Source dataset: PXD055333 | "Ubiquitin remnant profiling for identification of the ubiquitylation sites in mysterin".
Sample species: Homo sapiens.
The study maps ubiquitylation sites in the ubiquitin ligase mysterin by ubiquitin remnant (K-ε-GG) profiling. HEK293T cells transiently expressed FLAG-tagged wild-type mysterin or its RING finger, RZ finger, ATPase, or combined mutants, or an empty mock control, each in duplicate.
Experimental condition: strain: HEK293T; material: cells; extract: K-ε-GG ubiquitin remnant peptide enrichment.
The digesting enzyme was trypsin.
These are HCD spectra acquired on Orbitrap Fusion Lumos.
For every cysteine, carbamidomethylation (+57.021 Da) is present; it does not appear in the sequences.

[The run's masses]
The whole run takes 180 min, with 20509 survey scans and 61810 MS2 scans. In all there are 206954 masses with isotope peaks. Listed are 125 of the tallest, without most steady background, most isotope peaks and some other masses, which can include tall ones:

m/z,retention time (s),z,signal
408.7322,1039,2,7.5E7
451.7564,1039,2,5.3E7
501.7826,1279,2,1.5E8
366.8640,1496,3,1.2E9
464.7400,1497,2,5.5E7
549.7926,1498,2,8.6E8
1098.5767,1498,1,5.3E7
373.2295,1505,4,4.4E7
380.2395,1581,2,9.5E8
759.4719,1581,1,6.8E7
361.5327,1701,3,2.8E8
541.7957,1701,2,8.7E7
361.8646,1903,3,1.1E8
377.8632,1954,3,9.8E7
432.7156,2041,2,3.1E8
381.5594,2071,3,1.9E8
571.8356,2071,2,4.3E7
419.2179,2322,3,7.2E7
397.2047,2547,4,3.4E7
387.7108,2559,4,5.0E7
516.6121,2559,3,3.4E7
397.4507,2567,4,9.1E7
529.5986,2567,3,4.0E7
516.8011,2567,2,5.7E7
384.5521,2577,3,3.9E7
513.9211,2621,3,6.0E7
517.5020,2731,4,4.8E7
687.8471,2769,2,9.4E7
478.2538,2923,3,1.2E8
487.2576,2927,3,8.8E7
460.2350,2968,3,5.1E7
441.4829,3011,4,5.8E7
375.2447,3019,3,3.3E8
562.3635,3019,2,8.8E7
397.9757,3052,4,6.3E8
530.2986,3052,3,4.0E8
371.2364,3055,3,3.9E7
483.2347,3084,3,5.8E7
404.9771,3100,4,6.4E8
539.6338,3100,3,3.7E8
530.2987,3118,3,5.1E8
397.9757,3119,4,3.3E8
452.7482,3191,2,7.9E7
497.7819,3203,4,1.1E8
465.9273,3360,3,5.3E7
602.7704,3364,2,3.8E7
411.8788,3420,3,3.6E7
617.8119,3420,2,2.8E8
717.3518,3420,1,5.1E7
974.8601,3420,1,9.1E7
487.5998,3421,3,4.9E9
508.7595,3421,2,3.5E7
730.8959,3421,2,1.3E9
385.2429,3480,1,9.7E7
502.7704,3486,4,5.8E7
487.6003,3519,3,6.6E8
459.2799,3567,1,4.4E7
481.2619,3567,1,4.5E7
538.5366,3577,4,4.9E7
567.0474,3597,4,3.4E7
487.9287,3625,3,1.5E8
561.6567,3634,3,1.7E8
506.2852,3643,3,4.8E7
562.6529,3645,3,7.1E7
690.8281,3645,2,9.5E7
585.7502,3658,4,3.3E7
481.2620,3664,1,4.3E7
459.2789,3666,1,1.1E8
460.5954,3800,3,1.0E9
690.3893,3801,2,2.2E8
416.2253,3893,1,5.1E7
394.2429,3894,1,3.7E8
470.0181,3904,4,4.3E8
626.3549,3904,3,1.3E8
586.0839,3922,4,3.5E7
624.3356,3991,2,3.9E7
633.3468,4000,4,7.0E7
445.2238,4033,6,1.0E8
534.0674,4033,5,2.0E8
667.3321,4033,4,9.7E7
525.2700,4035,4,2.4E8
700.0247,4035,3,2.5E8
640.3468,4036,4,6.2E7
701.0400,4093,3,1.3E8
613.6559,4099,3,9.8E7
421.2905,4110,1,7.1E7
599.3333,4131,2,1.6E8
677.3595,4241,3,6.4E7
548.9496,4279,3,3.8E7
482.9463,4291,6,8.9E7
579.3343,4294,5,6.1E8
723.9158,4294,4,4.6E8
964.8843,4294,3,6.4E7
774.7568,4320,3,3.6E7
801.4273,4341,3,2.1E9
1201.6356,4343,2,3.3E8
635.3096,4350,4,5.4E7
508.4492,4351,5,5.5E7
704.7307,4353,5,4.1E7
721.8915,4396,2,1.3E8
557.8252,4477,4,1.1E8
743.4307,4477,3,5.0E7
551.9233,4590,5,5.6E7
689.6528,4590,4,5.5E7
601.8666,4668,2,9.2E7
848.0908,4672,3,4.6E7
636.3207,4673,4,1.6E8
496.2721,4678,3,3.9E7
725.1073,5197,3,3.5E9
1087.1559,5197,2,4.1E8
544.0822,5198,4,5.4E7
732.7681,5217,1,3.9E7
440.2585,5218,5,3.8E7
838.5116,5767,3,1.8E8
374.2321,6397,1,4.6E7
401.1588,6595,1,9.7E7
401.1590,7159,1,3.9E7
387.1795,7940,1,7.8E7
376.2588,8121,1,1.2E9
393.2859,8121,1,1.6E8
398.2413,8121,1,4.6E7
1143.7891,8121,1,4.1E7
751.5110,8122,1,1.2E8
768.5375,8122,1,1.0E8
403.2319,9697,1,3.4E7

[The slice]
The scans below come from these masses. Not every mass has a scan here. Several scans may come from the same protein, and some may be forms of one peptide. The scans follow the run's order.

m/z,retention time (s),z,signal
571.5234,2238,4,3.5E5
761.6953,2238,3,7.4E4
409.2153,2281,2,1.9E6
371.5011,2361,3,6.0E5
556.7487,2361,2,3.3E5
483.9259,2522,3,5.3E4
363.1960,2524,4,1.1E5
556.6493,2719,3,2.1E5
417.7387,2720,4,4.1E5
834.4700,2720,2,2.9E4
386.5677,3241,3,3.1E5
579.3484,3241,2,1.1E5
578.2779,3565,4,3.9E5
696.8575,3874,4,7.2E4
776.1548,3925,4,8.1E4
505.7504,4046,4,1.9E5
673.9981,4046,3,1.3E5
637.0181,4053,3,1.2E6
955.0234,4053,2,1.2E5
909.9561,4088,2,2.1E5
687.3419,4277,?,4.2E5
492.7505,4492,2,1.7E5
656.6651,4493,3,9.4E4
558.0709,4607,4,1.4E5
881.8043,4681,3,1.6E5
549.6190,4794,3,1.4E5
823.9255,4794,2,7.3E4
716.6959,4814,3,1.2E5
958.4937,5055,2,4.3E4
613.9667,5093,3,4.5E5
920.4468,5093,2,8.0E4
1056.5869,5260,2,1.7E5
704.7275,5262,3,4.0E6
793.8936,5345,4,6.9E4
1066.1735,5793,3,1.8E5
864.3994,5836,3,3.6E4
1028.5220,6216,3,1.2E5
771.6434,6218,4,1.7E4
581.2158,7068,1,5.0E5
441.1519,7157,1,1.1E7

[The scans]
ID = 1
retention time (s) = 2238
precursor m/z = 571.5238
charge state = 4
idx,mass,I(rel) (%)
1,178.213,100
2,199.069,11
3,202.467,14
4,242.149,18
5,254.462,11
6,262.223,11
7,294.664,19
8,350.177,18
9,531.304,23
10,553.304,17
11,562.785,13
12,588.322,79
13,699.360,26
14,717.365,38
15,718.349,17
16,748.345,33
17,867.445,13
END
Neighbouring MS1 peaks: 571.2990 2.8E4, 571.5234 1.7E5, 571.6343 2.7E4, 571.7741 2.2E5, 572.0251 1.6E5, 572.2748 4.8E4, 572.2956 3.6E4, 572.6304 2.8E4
Best hit: LQQQQRPEDAEDGAEGGGK(gg)R
Confidence in the match: high
From: RNA cytosine C(5)-methyltransferase NSUN2 (NSUN2, Q08J23)
Matched peaks: 242.149: b2 | 294.664: y5++ | 350.177: y6-H2O++ | 531.304: y4 | 588.322: y5 | 699.360: y6-H2O | 717.365: y6 | 748.345: b13++

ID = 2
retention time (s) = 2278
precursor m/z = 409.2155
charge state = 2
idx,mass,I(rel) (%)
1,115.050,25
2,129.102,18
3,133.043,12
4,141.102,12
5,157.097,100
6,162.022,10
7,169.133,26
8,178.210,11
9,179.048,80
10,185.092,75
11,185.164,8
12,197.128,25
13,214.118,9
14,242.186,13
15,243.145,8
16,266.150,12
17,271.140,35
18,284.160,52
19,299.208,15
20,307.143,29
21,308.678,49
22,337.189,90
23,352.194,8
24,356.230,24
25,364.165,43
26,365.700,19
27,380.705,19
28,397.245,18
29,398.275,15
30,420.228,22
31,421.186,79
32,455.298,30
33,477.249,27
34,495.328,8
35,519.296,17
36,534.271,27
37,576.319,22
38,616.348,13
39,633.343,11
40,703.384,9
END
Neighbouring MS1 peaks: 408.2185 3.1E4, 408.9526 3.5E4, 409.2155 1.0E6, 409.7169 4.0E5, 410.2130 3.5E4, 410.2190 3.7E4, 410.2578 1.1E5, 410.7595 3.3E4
Best hit: no peptide assigned

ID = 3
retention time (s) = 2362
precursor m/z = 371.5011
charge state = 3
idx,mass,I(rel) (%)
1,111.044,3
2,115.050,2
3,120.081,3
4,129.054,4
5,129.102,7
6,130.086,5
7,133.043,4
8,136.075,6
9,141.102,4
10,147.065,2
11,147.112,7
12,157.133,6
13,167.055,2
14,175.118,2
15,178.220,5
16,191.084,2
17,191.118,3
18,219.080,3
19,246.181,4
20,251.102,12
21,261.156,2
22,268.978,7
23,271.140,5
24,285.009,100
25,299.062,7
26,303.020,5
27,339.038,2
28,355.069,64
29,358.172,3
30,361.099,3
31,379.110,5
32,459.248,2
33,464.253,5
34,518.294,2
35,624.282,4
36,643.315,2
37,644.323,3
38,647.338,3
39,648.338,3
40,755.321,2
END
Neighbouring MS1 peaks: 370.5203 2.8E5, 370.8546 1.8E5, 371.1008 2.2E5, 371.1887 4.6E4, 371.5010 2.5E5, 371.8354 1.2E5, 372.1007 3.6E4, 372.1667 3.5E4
Best hit: DK(gg)MCSMVK
Confidence in the match: high
From: Small ribosomal subunit protein eS1 (RPS3A, P61247)
Matched peaks: 129.102: y1-H2O | 130.086: y1-NH3 | 133.043: immonium C(cam) | 147.112: y1 | 246.181: y2 | 358.172: b2 | 464.253: y4 | 624.282: y5 | 755.321: y6

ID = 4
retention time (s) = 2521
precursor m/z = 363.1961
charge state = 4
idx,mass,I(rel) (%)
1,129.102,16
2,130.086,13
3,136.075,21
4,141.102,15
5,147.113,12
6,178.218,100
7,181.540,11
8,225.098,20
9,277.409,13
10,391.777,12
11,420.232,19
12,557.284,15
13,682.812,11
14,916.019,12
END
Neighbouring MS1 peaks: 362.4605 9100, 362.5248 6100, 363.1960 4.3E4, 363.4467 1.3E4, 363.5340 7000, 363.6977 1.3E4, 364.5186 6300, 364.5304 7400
Best hit: SHAK(gg)EILHCLK
Confidence in the match: high
From: RNA cytosine C(5)-methyltransferase NSUN2 (NSUN2, Q08J23)
Matched peaks: 129.102: y1-H2O | 130.086: y1-NH3 | 147.113: y1 | 225.098: b2 | 420.232: y3 | 557.284: y4

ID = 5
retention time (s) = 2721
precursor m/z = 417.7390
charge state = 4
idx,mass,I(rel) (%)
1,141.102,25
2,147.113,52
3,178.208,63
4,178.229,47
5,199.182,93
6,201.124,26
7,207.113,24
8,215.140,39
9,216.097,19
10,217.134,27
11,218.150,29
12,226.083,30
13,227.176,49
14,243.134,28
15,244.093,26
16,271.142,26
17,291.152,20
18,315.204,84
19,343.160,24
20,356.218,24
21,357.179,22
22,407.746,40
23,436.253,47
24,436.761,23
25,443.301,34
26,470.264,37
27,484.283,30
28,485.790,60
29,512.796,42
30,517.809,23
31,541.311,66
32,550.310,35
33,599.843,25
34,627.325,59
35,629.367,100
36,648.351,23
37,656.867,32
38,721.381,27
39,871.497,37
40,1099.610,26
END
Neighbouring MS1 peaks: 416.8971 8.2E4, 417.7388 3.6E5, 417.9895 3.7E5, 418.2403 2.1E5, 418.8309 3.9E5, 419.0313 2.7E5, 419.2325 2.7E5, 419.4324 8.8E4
Best hit: ILENVEVK(gg)GEKPAK
Confidence in the match: very high
From: Peptidyl-prolyl cis-trans isomerase D (PPID, Q08752)
Matched peaks: 147.113: y1 | 199.182: a2 | 201.124: y2-NH3 | 215.140: internal LE-CO | 216.097: internal EN-CO | 218.150: y2 | 226.083: internal EN-H2O | 227.176: b2 | 243.134: internal LE | 244.093: internal EN | 315.204: y3 | 343.160: internal ENV | 356.218: b3 | 357.179: internal LEN | 436.253: y7++ | 443.301: y4 | 470.264: b4 | 485.790: y8++ | 541.311: y9-H2O++ | 550.310: y9++ | 599.843: y10++ | 629.367: y6 | 648.351: y11-NH3++ | 656.867: y11++ | 721.381: y12++ | 871.497: y7 | 1099.610: y9

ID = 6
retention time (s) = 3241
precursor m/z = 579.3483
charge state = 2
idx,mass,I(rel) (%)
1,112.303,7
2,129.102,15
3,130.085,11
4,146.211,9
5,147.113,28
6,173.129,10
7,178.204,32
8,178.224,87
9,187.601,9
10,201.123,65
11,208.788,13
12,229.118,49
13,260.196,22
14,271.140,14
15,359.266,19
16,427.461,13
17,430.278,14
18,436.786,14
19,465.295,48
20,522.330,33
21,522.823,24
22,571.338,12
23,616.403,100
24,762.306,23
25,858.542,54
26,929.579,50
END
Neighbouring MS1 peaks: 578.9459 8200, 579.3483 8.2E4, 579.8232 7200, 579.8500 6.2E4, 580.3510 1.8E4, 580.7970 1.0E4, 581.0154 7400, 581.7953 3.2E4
Best hit: DLAK(gg)GSIVLK
Confidence in the match: very high
From: RNA cytosine C(5)-methyltransferase NSUN2 (NSUN2, Q08J23)
Matched peaks: 129.102: y1-H2O | 130.085: y1-NH3 | 147.113: y1 | 201.123: a2 | 229.118: b2 | 260.196: y2 | 359.266: y3 | 465.295: y8++ | 616.403: y6 | 858.542: y7 | 929.579: y8

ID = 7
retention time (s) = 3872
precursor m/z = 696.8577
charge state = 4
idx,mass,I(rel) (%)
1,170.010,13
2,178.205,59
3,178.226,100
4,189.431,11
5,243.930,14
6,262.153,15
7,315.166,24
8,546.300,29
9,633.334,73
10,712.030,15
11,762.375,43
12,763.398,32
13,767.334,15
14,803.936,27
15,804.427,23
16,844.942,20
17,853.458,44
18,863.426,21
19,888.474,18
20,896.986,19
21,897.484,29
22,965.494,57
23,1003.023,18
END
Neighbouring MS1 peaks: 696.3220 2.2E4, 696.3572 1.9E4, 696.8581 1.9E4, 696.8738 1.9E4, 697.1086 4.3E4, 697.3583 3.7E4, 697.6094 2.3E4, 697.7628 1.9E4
Best hit: KSPHLEK(gg)FHQFLVSETESGNISR
Confidence in the match: low
Not ruled out: K(gg)SPHLEKFHQFLVSETESGNISR, very low
Localization is not certain.
From: RNA cytosine C(5)-methyltransferase NSUN2 (NSUN2, Q08J23)
Matched peaks, assuming the first: 262.153: y2 | 315.166: internal NIS | 546.300: y5 | 633.334: y6 | 762.375: y7 | 803.936: b12++ | 844.942: b13-NH3++ | 853.458: b13++ | 863.426: y8 | 888.474: b14-NH3++ | 896.986: b14++ | 897.484: b14++ 13C | 1003.023: b16-H2O++

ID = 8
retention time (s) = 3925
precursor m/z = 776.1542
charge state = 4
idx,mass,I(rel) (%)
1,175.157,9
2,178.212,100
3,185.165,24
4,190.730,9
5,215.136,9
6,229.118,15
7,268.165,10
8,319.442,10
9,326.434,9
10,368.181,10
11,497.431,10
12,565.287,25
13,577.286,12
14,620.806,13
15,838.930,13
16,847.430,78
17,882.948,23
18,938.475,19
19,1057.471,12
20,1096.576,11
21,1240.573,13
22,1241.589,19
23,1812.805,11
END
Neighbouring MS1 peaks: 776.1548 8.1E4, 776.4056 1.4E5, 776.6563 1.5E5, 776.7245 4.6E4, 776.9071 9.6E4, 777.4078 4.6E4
Best hit: VEGGVK(gg)GGQIGLQAPGLSVSGPQGHLESGSGK
Confidence in the match: low
From: Neuroblast differentiation-associated protein AHNAK (AHNAK, Q09666), if the peptide is right
Matched peaks: 229.118: b2 | 268.165: internal PGL | 565.287: y18+++ | 577.286: y12++ | 620.806: y13++ | 838.930: y18-NH3++ | 847.430: y18++ | 882.948: y19++ | 938.475: y20-NH3++ | 1096.576: b11 | 1240.573: y13

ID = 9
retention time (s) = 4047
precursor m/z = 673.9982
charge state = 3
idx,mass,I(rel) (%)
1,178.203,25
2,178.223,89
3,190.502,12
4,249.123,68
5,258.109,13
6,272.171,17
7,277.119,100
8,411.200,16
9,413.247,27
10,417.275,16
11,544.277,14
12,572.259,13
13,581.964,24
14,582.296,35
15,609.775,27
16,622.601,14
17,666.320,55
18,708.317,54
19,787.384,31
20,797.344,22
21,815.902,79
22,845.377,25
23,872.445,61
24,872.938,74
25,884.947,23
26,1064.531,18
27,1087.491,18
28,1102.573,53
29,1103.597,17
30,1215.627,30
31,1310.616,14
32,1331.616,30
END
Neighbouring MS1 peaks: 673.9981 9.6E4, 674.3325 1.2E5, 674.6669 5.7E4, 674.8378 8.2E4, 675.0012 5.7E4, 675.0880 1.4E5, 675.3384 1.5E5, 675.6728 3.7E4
Best hit: FELGK(gg)LMELHGEGSSSGK
Confidence in the match: high
From: Small ribosomal subunit protein eS1 (RPS3A, P61247)
Matched peaks: 249.123: a2 | 277.119: b2 | 581.964: y16+++ | 582.296: y16+++ 13C | 609.775: y12++ | 666.320: y13++ | 708.317: y8 | 787.384: y14++ | 815.902: y15++ | 845.377: y9 | 872.445: y16++ | 1087.491: y11 | 1331.616: y13

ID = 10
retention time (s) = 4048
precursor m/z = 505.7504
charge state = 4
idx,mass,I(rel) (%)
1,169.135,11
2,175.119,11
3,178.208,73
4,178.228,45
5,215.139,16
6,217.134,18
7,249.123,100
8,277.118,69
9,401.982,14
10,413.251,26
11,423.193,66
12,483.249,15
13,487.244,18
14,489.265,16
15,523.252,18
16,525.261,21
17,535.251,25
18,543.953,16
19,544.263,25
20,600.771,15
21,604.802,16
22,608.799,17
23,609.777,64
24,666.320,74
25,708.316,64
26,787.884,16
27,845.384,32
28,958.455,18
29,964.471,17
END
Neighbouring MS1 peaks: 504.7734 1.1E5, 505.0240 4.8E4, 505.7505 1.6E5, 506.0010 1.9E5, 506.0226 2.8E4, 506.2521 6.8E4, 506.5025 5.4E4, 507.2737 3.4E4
The same neutral mass as scan 9, in a different charge state and at about the same time. Shared peaks include scan 9's b2, y8, y9, y12++ and y13++.
Best hit: FELGK(gg)LMELHGEGSSSGK
Confidence in the match: high
From: Small ribosomal subunit protein eS1 (RPS3A, P61247)
Matched peaks: 249.123: a2 | 277.118: b2 | 413.251: internal LGK(gg) | 423.193: y9++ | 523.252: b8-NH3++ | 525.261: y14+++ | 535.251: y11-H2O++ | 544.263: y11++ | 600.771: y12-H2O++ | 609.777: y12++ | 666.320: y13++ | 708.316: y8 | 845.384: y9 | 958.455: y10

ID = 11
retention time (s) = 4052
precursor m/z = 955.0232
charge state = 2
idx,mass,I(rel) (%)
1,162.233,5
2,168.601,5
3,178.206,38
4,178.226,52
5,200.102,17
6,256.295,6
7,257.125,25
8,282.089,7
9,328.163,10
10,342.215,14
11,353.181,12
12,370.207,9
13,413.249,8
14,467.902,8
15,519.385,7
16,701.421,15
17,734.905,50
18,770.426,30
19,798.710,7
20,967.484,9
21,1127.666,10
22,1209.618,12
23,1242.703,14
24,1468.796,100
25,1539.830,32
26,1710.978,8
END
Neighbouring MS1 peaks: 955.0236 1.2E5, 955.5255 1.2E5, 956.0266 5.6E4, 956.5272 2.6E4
Best hit: AQGIAPEDK(gg)AIQAELLK
Confidence in the match: high
From: Peptidyl-prolyl cis-trans isomerase D (PPID, Q08752)
Matched peaks: 200.102: b2 | 257.125: b3 | 342.215: a4 | 353.181: b4-NH3 | 370.207: b4 | 701.421: y6 | 734.905: y12++ | 770.426: y13++ | 1127.666: y9 | 1242.703: y10 | 1468.796: y12 | 1539.830: y13

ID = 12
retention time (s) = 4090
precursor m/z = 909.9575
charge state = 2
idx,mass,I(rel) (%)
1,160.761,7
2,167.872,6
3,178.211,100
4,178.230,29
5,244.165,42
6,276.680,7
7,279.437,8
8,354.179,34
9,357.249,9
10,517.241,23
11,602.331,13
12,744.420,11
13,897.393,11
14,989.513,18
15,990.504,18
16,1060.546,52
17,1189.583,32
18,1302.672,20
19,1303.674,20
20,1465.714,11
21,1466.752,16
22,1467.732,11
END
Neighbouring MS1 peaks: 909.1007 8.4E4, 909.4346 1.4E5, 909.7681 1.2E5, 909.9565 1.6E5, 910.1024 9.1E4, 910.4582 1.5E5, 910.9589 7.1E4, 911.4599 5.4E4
Best hit: (pyro)-QK(gg)YLEANMTQSALPK
Confidence in the match: very high
From: Obg-like ATPase 1 (OLA1, Q9NTK5)
Matched peaks: 244.165: y2 | 354.179: b2 | 357.249: y3 | 517.241: b3 | 744.420: y7 | 989.513: y9 | 1060.546: y10 | 1189.583: y11 | 1302.672: y12 | 1303.674: y12 13C | 1465.714: y13

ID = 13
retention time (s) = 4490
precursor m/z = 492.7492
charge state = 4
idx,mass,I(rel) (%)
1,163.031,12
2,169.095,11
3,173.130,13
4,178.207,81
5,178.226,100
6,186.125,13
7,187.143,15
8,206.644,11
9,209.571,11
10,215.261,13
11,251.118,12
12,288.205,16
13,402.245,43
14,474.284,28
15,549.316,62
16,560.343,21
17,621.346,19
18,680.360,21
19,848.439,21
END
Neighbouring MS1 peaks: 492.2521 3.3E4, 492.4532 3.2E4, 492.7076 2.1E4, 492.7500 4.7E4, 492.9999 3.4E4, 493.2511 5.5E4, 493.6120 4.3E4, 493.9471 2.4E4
Best hit: K(gg)DWYDVKAPAMFNIR
Confidence in the match: low
Not ruled out: KDWYDVK(gg)APAMFNIR, low
Localization is not certain.
From: Small ribosomal subunit protein eS1 (RPS3A, P61247)
Matched peaks, assuming the first: 288.205: y2 | 402.245: y3 | 549.316: y4 | 680.360: y5 | 848.439: y7

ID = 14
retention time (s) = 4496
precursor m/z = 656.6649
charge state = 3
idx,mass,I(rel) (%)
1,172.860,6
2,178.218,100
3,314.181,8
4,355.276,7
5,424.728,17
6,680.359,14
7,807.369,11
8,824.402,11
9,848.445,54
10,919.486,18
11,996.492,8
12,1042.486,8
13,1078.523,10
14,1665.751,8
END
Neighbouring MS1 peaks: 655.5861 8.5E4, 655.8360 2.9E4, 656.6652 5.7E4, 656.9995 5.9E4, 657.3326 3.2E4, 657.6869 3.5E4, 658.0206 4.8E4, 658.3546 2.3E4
Best hit: KDWYDVK(gg)APAMFNIR
Confidence in the match: moderate
Not ruled out: K(gg)DWYDVKAPAMFNIR, very low
Localization is not certain.
From: Small ribosomal subunit protein eS1 (RPS3A, P61247)
Matched peaks, assuming the first: 314.181: internal K(gg)A | 424.728: y7++ | 680.359: y5 | 807.369: b6 | 848.445: y7 | 919.486: y8

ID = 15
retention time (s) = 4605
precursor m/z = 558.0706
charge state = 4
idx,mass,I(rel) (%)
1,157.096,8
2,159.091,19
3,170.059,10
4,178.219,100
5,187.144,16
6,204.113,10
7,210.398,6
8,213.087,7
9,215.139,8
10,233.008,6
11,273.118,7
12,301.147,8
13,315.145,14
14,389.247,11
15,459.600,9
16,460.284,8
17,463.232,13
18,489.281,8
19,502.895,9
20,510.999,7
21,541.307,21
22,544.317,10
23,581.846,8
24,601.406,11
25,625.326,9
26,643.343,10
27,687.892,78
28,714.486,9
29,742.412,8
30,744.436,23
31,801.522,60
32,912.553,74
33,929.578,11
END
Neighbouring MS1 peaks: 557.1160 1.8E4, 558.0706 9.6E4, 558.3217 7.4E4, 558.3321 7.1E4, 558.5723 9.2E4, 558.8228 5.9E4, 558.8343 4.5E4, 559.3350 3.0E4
Best hit: none found

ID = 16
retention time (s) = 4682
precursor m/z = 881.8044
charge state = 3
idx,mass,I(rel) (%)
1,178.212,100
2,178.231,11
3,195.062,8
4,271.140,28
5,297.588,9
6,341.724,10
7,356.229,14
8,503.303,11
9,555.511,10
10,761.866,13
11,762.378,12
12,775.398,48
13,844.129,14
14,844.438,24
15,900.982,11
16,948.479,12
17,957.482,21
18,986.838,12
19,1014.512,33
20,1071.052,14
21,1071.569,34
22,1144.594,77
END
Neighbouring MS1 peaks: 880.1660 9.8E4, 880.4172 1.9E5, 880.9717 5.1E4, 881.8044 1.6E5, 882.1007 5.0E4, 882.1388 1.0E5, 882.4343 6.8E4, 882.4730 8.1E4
Best hit: LK(gg)FLNDTEELAVARPEDTVGALK
Confidence in the match: low
From: Transmembrane and ubiquitin-like domain-containing protein 2 (TMUB2, Q71RG4), if the peptide is right
Matched peaks: 356.229: b2 | 503.303: b3 | 948.479: y18-H2O++ | 957.482: y18++ | 1014.512: y19++ | 1071.052: y20++ | 1144.594: y21++

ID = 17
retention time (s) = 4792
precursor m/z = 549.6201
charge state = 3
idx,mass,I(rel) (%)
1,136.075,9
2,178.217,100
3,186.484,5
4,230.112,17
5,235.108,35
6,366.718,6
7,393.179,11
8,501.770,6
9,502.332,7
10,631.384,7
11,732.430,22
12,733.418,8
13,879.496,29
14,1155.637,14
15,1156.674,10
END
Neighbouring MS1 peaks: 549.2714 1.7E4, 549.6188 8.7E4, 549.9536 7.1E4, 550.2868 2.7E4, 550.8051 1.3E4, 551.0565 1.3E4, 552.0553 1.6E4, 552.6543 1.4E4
Best hit: DFTQYIFTEK(gg)LK
Confidence in the match: high
Not ruled out: DFTQYIFTEKLK(gg), very low
Localization is not certain.
From: H/ACA ribonucleoprotein complex non-core subunit NAF1 (NAF1, Q96HR8)
Matched peaks, assuming the first: 136.075: immonium Y | 230.112: internal TQ | 235.108: a2 | 366.718: y5++ | 393.179: internal TQY | 502.332: y3 | 631.384: y4 | 732.430: y5 | 879.496: y6 | 1155.637: y8

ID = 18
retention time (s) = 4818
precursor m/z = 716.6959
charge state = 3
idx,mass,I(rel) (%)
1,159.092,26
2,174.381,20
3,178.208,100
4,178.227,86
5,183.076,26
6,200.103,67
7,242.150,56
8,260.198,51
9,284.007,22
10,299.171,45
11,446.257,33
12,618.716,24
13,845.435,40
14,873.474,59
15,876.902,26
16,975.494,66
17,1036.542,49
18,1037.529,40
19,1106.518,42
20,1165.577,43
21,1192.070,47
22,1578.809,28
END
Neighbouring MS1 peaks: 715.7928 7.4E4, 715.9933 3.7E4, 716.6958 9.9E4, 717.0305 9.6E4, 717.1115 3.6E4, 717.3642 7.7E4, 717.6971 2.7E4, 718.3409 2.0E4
Best hit: AQGWQGLK(gg)EYDQALADLK
Confidence in the match: high
From: Peptidyl-prolyl cis-trans isomerase D (PPID, Q08752)
Matched peaks: 159.092: immonium W | 183.076: b2-NH3 | 200.103: b2 | 260.198: y2 | 299.171: internal QGL | 446.257: y4 | 873.474: y8 | 1036.542: y9 | 1165.577: y10

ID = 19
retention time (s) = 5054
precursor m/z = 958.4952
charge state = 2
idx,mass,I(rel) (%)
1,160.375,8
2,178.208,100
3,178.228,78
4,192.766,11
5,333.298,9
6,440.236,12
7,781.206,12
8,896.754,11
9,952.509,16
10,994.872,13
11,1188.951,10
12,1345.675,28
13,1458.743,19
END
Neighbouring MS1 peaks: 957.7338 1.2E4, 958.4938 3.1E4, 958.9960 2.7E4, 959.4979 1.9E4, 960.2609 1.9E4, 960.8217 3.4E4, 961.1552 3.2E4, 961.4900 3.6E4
Best hit: AWTVLTEYYK(gg)SLEKA
Confidence in the match: very low
Not ruled out: AWTVLTEYYKSLEK(gg)A, very low
Localization is not certain.
From: Bifunctional 3'-phosphoadenosine 5'-phosphosulfate synthase 1 (PAPSS1, O43252), if the peptide is right
Matched peaks, assuming the first: 440.236: b4-H2O | 952.509: y7 | 1345.675: y10 | 1458.743: y11

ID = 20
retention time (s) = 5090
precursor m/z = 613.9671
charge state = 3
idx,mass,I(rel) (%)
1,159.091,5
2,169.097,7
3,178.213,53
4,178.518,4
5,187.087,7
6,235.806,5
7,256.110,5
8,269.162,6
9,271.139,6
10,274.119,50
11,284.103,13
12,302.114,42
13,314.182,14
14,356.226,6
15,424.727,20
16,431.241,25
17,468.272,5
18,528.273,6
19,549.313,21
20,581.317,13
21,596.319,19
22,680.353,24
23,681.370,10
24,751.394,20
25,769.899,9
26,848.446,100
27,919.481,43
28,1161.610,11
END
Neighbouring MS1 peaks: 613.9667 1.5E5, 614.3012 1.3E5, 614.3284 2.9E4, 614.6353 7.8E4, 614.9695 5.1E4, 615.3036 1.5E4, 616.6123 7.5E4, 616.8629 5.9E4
Best hit: DWYDVK(gg)APAMFNIR
Confidence in the match: very high
From: Small ribosomal subunit protein eS1 (RPS3A, P61247)
Matched peaks: 159.091: immonium W | 169.097: internal AP | 274.119: a2 | 284.103: b2-H2O | 302.114: b2 | 314.182: internal K(gg)A | 424.727: y7++ | 549.313: y4 | 581.317: y9++ | 680.353: y5 | 751.394: y6 | 769.899: y12++ | 848.446: y7 | 919.481: y8 | 1161.610: y9

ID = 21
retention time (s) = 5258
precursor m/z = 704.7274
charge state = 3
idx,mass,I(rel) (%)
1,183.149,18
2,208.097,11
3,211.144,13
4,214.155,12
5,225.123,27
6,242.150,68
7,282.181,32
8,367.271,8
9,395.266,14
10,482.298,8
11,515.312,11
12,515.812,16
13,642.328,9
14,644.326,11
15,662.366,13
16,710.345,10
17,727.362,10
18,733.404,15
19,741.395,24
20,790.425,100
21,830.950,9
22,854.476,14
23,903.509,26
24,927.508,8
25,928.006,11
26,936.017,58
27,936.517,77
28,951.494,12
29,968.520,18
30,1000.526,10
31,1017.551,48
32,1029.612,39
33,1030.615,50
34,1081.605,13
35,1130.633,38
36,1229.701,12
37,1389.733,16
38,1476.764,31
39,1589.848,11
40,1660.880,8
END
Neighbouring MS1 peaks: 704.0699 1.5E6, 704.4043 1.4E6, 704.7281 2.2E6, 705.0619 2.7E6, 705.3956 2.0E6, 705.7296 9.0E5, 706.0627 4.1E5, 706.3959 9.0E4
Best hit: LQPIALSCVLNIGACK(gg)LK
Confidence in the match: very high
From: Peptidyl-prolyl cis-trans isomerase D (PPID, Q08752)
Matched peaks: 183.149: internal PI-CO | 211.144: internal PI | 214.155: a2 | 225.123: b2-NH3 | 242.150: b2 | 282.181: internal PIA | 395.266: internal PIAL | 482.298: internal PIALS | 642.328: internal PIALSC | 662.366: y4 | 733.404: y5 | 790.425: y6 | 830.950: y14++ | 903.509: y7 | 927.508: y16-NH3++ | 928.006: y16-NH3++ 13C | 936.017: y16++ | 936.517: y16++ 13C | 1000.526: y8-NH3 | 1017.551: y8 | 1130.633: y9 | 1229.701: y10 | 1389.733: y11 | 1476.764: y12 | 1589.848: y13 | 1660.880: y14

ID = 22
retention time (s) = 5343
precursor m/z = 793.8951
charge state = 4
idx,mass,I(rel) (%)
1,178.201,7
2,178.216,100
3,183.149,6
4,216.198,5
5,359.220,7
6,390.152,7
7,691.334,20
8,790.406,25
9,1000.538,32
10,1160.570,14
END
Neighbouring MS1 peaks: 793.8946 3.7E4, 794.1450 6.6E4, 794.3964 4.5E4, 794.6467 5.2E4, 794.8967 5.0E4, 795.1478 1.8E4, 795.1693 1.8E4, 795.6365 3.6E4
Best hit: GSIVLK(gg)YEPDSANPDALQCPIVLCGWR
Confidence in the match: low
From: RNA cytosine C(5)-methyltransferase NSUN2 (NSUN2, Q08J23), if the peptide is right
Matched peaks: 691.334: y5 | 790.406: y6 | 1000.538: y8 | 1160.570: y9

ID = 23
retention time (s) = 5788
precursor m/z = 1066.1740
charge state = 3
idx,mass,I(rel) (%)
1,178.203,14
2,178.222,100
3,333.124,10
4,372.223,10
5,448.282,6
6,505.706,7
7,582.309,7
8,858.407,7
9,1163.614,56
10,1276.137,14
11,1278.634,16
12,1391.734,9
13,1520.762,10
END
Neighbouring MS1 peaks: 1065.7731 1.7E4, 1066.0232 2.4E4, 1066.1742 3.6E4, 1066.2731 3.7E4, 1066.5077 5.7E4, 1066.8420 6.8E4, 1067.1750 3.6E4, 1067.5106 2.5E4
Best hit: MSNWQGAIDSCLEALELDPSNTK(gg)ALYR
Confidence in the match: low
From: Peptidyl-prolyl cis-trans isomerase D (PPID, Q08752), if the peptide is right
Matched peaks: 333.124: b3 | 582.309: y9++ | 1163.614: y9 | 1278.634: y10 | 1391.734: y11 | 1520.762: y12

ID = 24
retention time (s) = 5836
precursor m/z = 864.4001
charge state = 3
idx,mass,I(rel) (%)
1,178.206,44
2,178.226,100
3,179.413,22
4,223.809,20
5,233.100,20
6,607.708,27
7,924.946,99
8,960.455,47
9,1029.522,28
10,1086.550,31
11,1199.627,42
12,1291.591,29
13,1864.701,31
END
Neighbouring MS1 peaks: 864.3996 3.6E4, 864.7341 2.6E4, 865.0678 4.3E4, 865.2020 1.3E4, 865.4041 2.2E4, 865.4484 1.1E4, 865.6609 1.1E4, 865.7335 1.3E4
Best hit: ETMYFAPSMK(gg)DFTQYIFTEK
Confidence in the match: very low
Not ruled out: ETMYFAPSMKDFTQYIFTEK(gg), very low
Localization is not certain.
From: H/ACA ribonucleoprotein complex non-core subunit NAF1 (NAF1, Q96HR8), if the peptide is right
Matched peaks, assuming the first: 924.946: y14++ | 960.455: y15++ | 1029.522: y8

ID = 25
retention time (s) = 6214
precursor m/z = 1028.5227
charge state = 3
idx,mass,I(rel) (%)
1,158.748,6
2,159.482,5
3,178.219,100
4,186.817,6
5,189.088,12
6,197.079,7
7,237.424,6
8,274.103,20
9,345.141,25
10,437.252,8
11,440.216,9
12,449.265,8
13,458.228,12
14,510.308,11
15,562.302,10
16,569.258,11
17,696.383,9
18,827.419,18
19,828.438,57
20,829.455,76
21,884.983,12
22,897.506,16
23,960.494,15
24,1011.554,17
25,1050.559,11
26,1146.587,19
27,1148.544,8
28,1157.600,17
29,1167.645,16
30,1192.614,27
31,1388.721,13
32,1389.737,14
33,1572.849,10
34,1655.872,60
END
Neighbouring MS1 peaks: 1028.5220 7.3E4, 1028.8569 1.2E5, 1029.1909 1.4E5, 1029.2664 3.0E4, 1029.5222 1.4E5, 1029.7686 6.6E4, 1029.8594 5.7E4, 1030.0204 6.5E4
Best hit: SEGALELADVSNELPGLK(gg)WMPGITQWK
Confidence in the match: high
From: RNA cytosine C(5)-methyltransferase NSUN2 (NSUN2, Q08J23)
Matched peaks: 189.088: a2 | 274.103: b3 | 345.141: b4 | 440.216: b5-H2O | 458.228: b5 | 510.308: internal PGLK(gg) | 562.302: y4 | 569.258: b6-H2O | 696.383: internal PGLK(gg)W | 827.419: internal PGLK(gg)WM | 828.438: y13++ | 829.455: y7 | 884.983: y14++ | 960.494: y8 | 1146.587: y9 | 1192.614: y20++ | 1388.721: y10 | 1655.872: y13

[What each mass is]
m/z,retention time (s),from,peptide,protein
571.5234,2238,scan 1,LQQQQRPEDAEDGAEGGGK(gg)R,NSUN2
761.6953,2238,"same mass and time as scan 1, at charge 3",LQQQQRPEDAEDGAEGGGK(gg)R,NSUN2
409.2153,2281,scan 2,unassigned,-
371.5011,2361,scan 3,DK(gg)MCSMVK,RPS3A
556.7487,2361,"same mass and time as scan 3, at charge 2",DK(gg)MCSMVK,RPS3A
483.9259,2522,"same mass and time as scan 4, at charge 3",SHAK(gg)EILHCLK,NSUN2
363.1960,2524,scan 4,SHAK(gg)EILHCLK,NSUN2
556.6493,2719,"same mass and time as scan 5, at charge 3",ILENVEVK(gg)GEKPAK,PPID
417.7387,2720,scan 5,ILENVEVK(gg)GEKPAK,PPID
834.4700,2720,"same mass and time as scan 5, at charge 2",ILENVEVK(gg)GEKPAK,PPID
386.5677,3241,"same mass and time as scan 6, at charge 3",DLAK(gg)GSIVLK,NSUN2
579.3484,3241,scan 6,DLAK(gg)GSIVLK,NSUN2
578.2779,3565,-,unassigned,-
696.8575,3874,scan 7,KSPHLEK(gg)FHQFLVSETESGNISR (site uncertain),NSUN2
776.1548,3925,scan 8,VEGGVK(gg)GGQIGLQAPGLSVSGPQGHLESGSGK (uncertain),"AHNAK, if the peptide is right"
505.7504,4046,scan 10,FELGK(gg)LMELHGEGSSSGK,RPS3A
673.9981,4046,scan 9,FELGK(gg)LMELHGEGSSSGK,RPS3A
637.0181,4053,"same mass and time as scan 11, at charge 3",AQGIAPEDK(gg)AIQAELLK,PPID
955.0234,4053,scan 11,AQGIAPEDK(gg)AIQAELLK,PPID
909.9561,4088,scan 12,(pyro)-QK(gg)YLEANMTQSALPK,OLA1
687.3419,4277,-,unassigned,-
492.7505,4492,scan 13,K(gg)DWYDVKAPAMFNIR (site uncertain),RPS3A
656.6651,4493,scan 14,KDWYDVK(gg)APAMFNIR (site uncertain),RPS3A
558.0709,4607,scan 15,unassigned,-
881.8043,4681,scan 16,LK(gg)FLNDTEELAVARPEDTVGALK (uncertain),"TMUB2, if the peptide is right"
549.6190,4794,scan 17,DFTQYIFTEK(gg)LK (site uncertain),NAF1
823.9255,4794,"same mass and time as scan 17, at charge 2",DFTQYIFTEK(gg)LK (site uncertain),NAF1
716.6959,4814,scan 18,AQGWQGLK(gg)EYDQALADLK,PPID
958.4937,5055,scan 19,AWTVLTEYYK(gg)SLEKA (only a guess),"PAPSS1, if the peptide is right"
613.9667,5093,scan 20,DWYDVK(gg)APAMFNIR,RPS3A
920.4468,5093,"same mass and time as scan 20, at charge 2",DWYDVK(gg)APAMFNIR,RPS3A
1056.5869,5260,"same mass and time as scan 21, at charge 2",LQPIALSCVLNIGACK(gg)LK,PPID
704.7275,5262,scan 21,LQPIALSCVLNIGACK(gg)LK,PPID
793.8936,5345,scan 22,GSIVLK(gg)YEPDSANPDALQCPIVLCGWR (uncertain),"NSUN2, if the peptide is right"
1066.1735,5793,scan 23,MSNWQGAIDSCLEALELDPSNTK(gg)ALYR (uncertain),"PPID, if the peptide is right"
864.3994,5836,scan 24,ETMYFAPSMK(gg)DFTQYIFTEK (only a guess),"NAF1, if the peptide is right"
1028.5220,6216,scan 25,SEGALELADVSNELPGLK(gg)WMPGITQWK,NSUN2
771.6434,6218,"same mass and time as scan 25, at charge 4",SEGALELADVSNELPGLK(gg)WMPGITQWK,NSUN2
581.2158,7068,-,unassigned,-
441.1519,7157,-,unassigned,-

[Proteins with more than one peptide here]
- Scans 1, 4, 6, 7 and 25: 5 peptides of RNA cytosine C(5)-methyltransferase NSUN2 (NSUN2, Q08J23). These scans cover residues 10-29, 85-95, 138-160, 339-365 and 651-660 of its 767 residues. Scan 22 may belong here too.
- Scans 3, 9, 10, 13, 14 and 20: 4 peptides of Small ribosomal subunit protein eS1 (RPS3A, P61247). These scans cover residues 28-42, 108-115 and 223-240 of its 264 residues.
- Scans 5, 11, 18 and 21: 4 peptides of Peptidyl-prolyl cis-trans isomerase D (PPID, Q08752). These scans cover residues 161-174, 268-285, 314-331 and 333-349 of its 370 residues. Scan 23 may belong here too.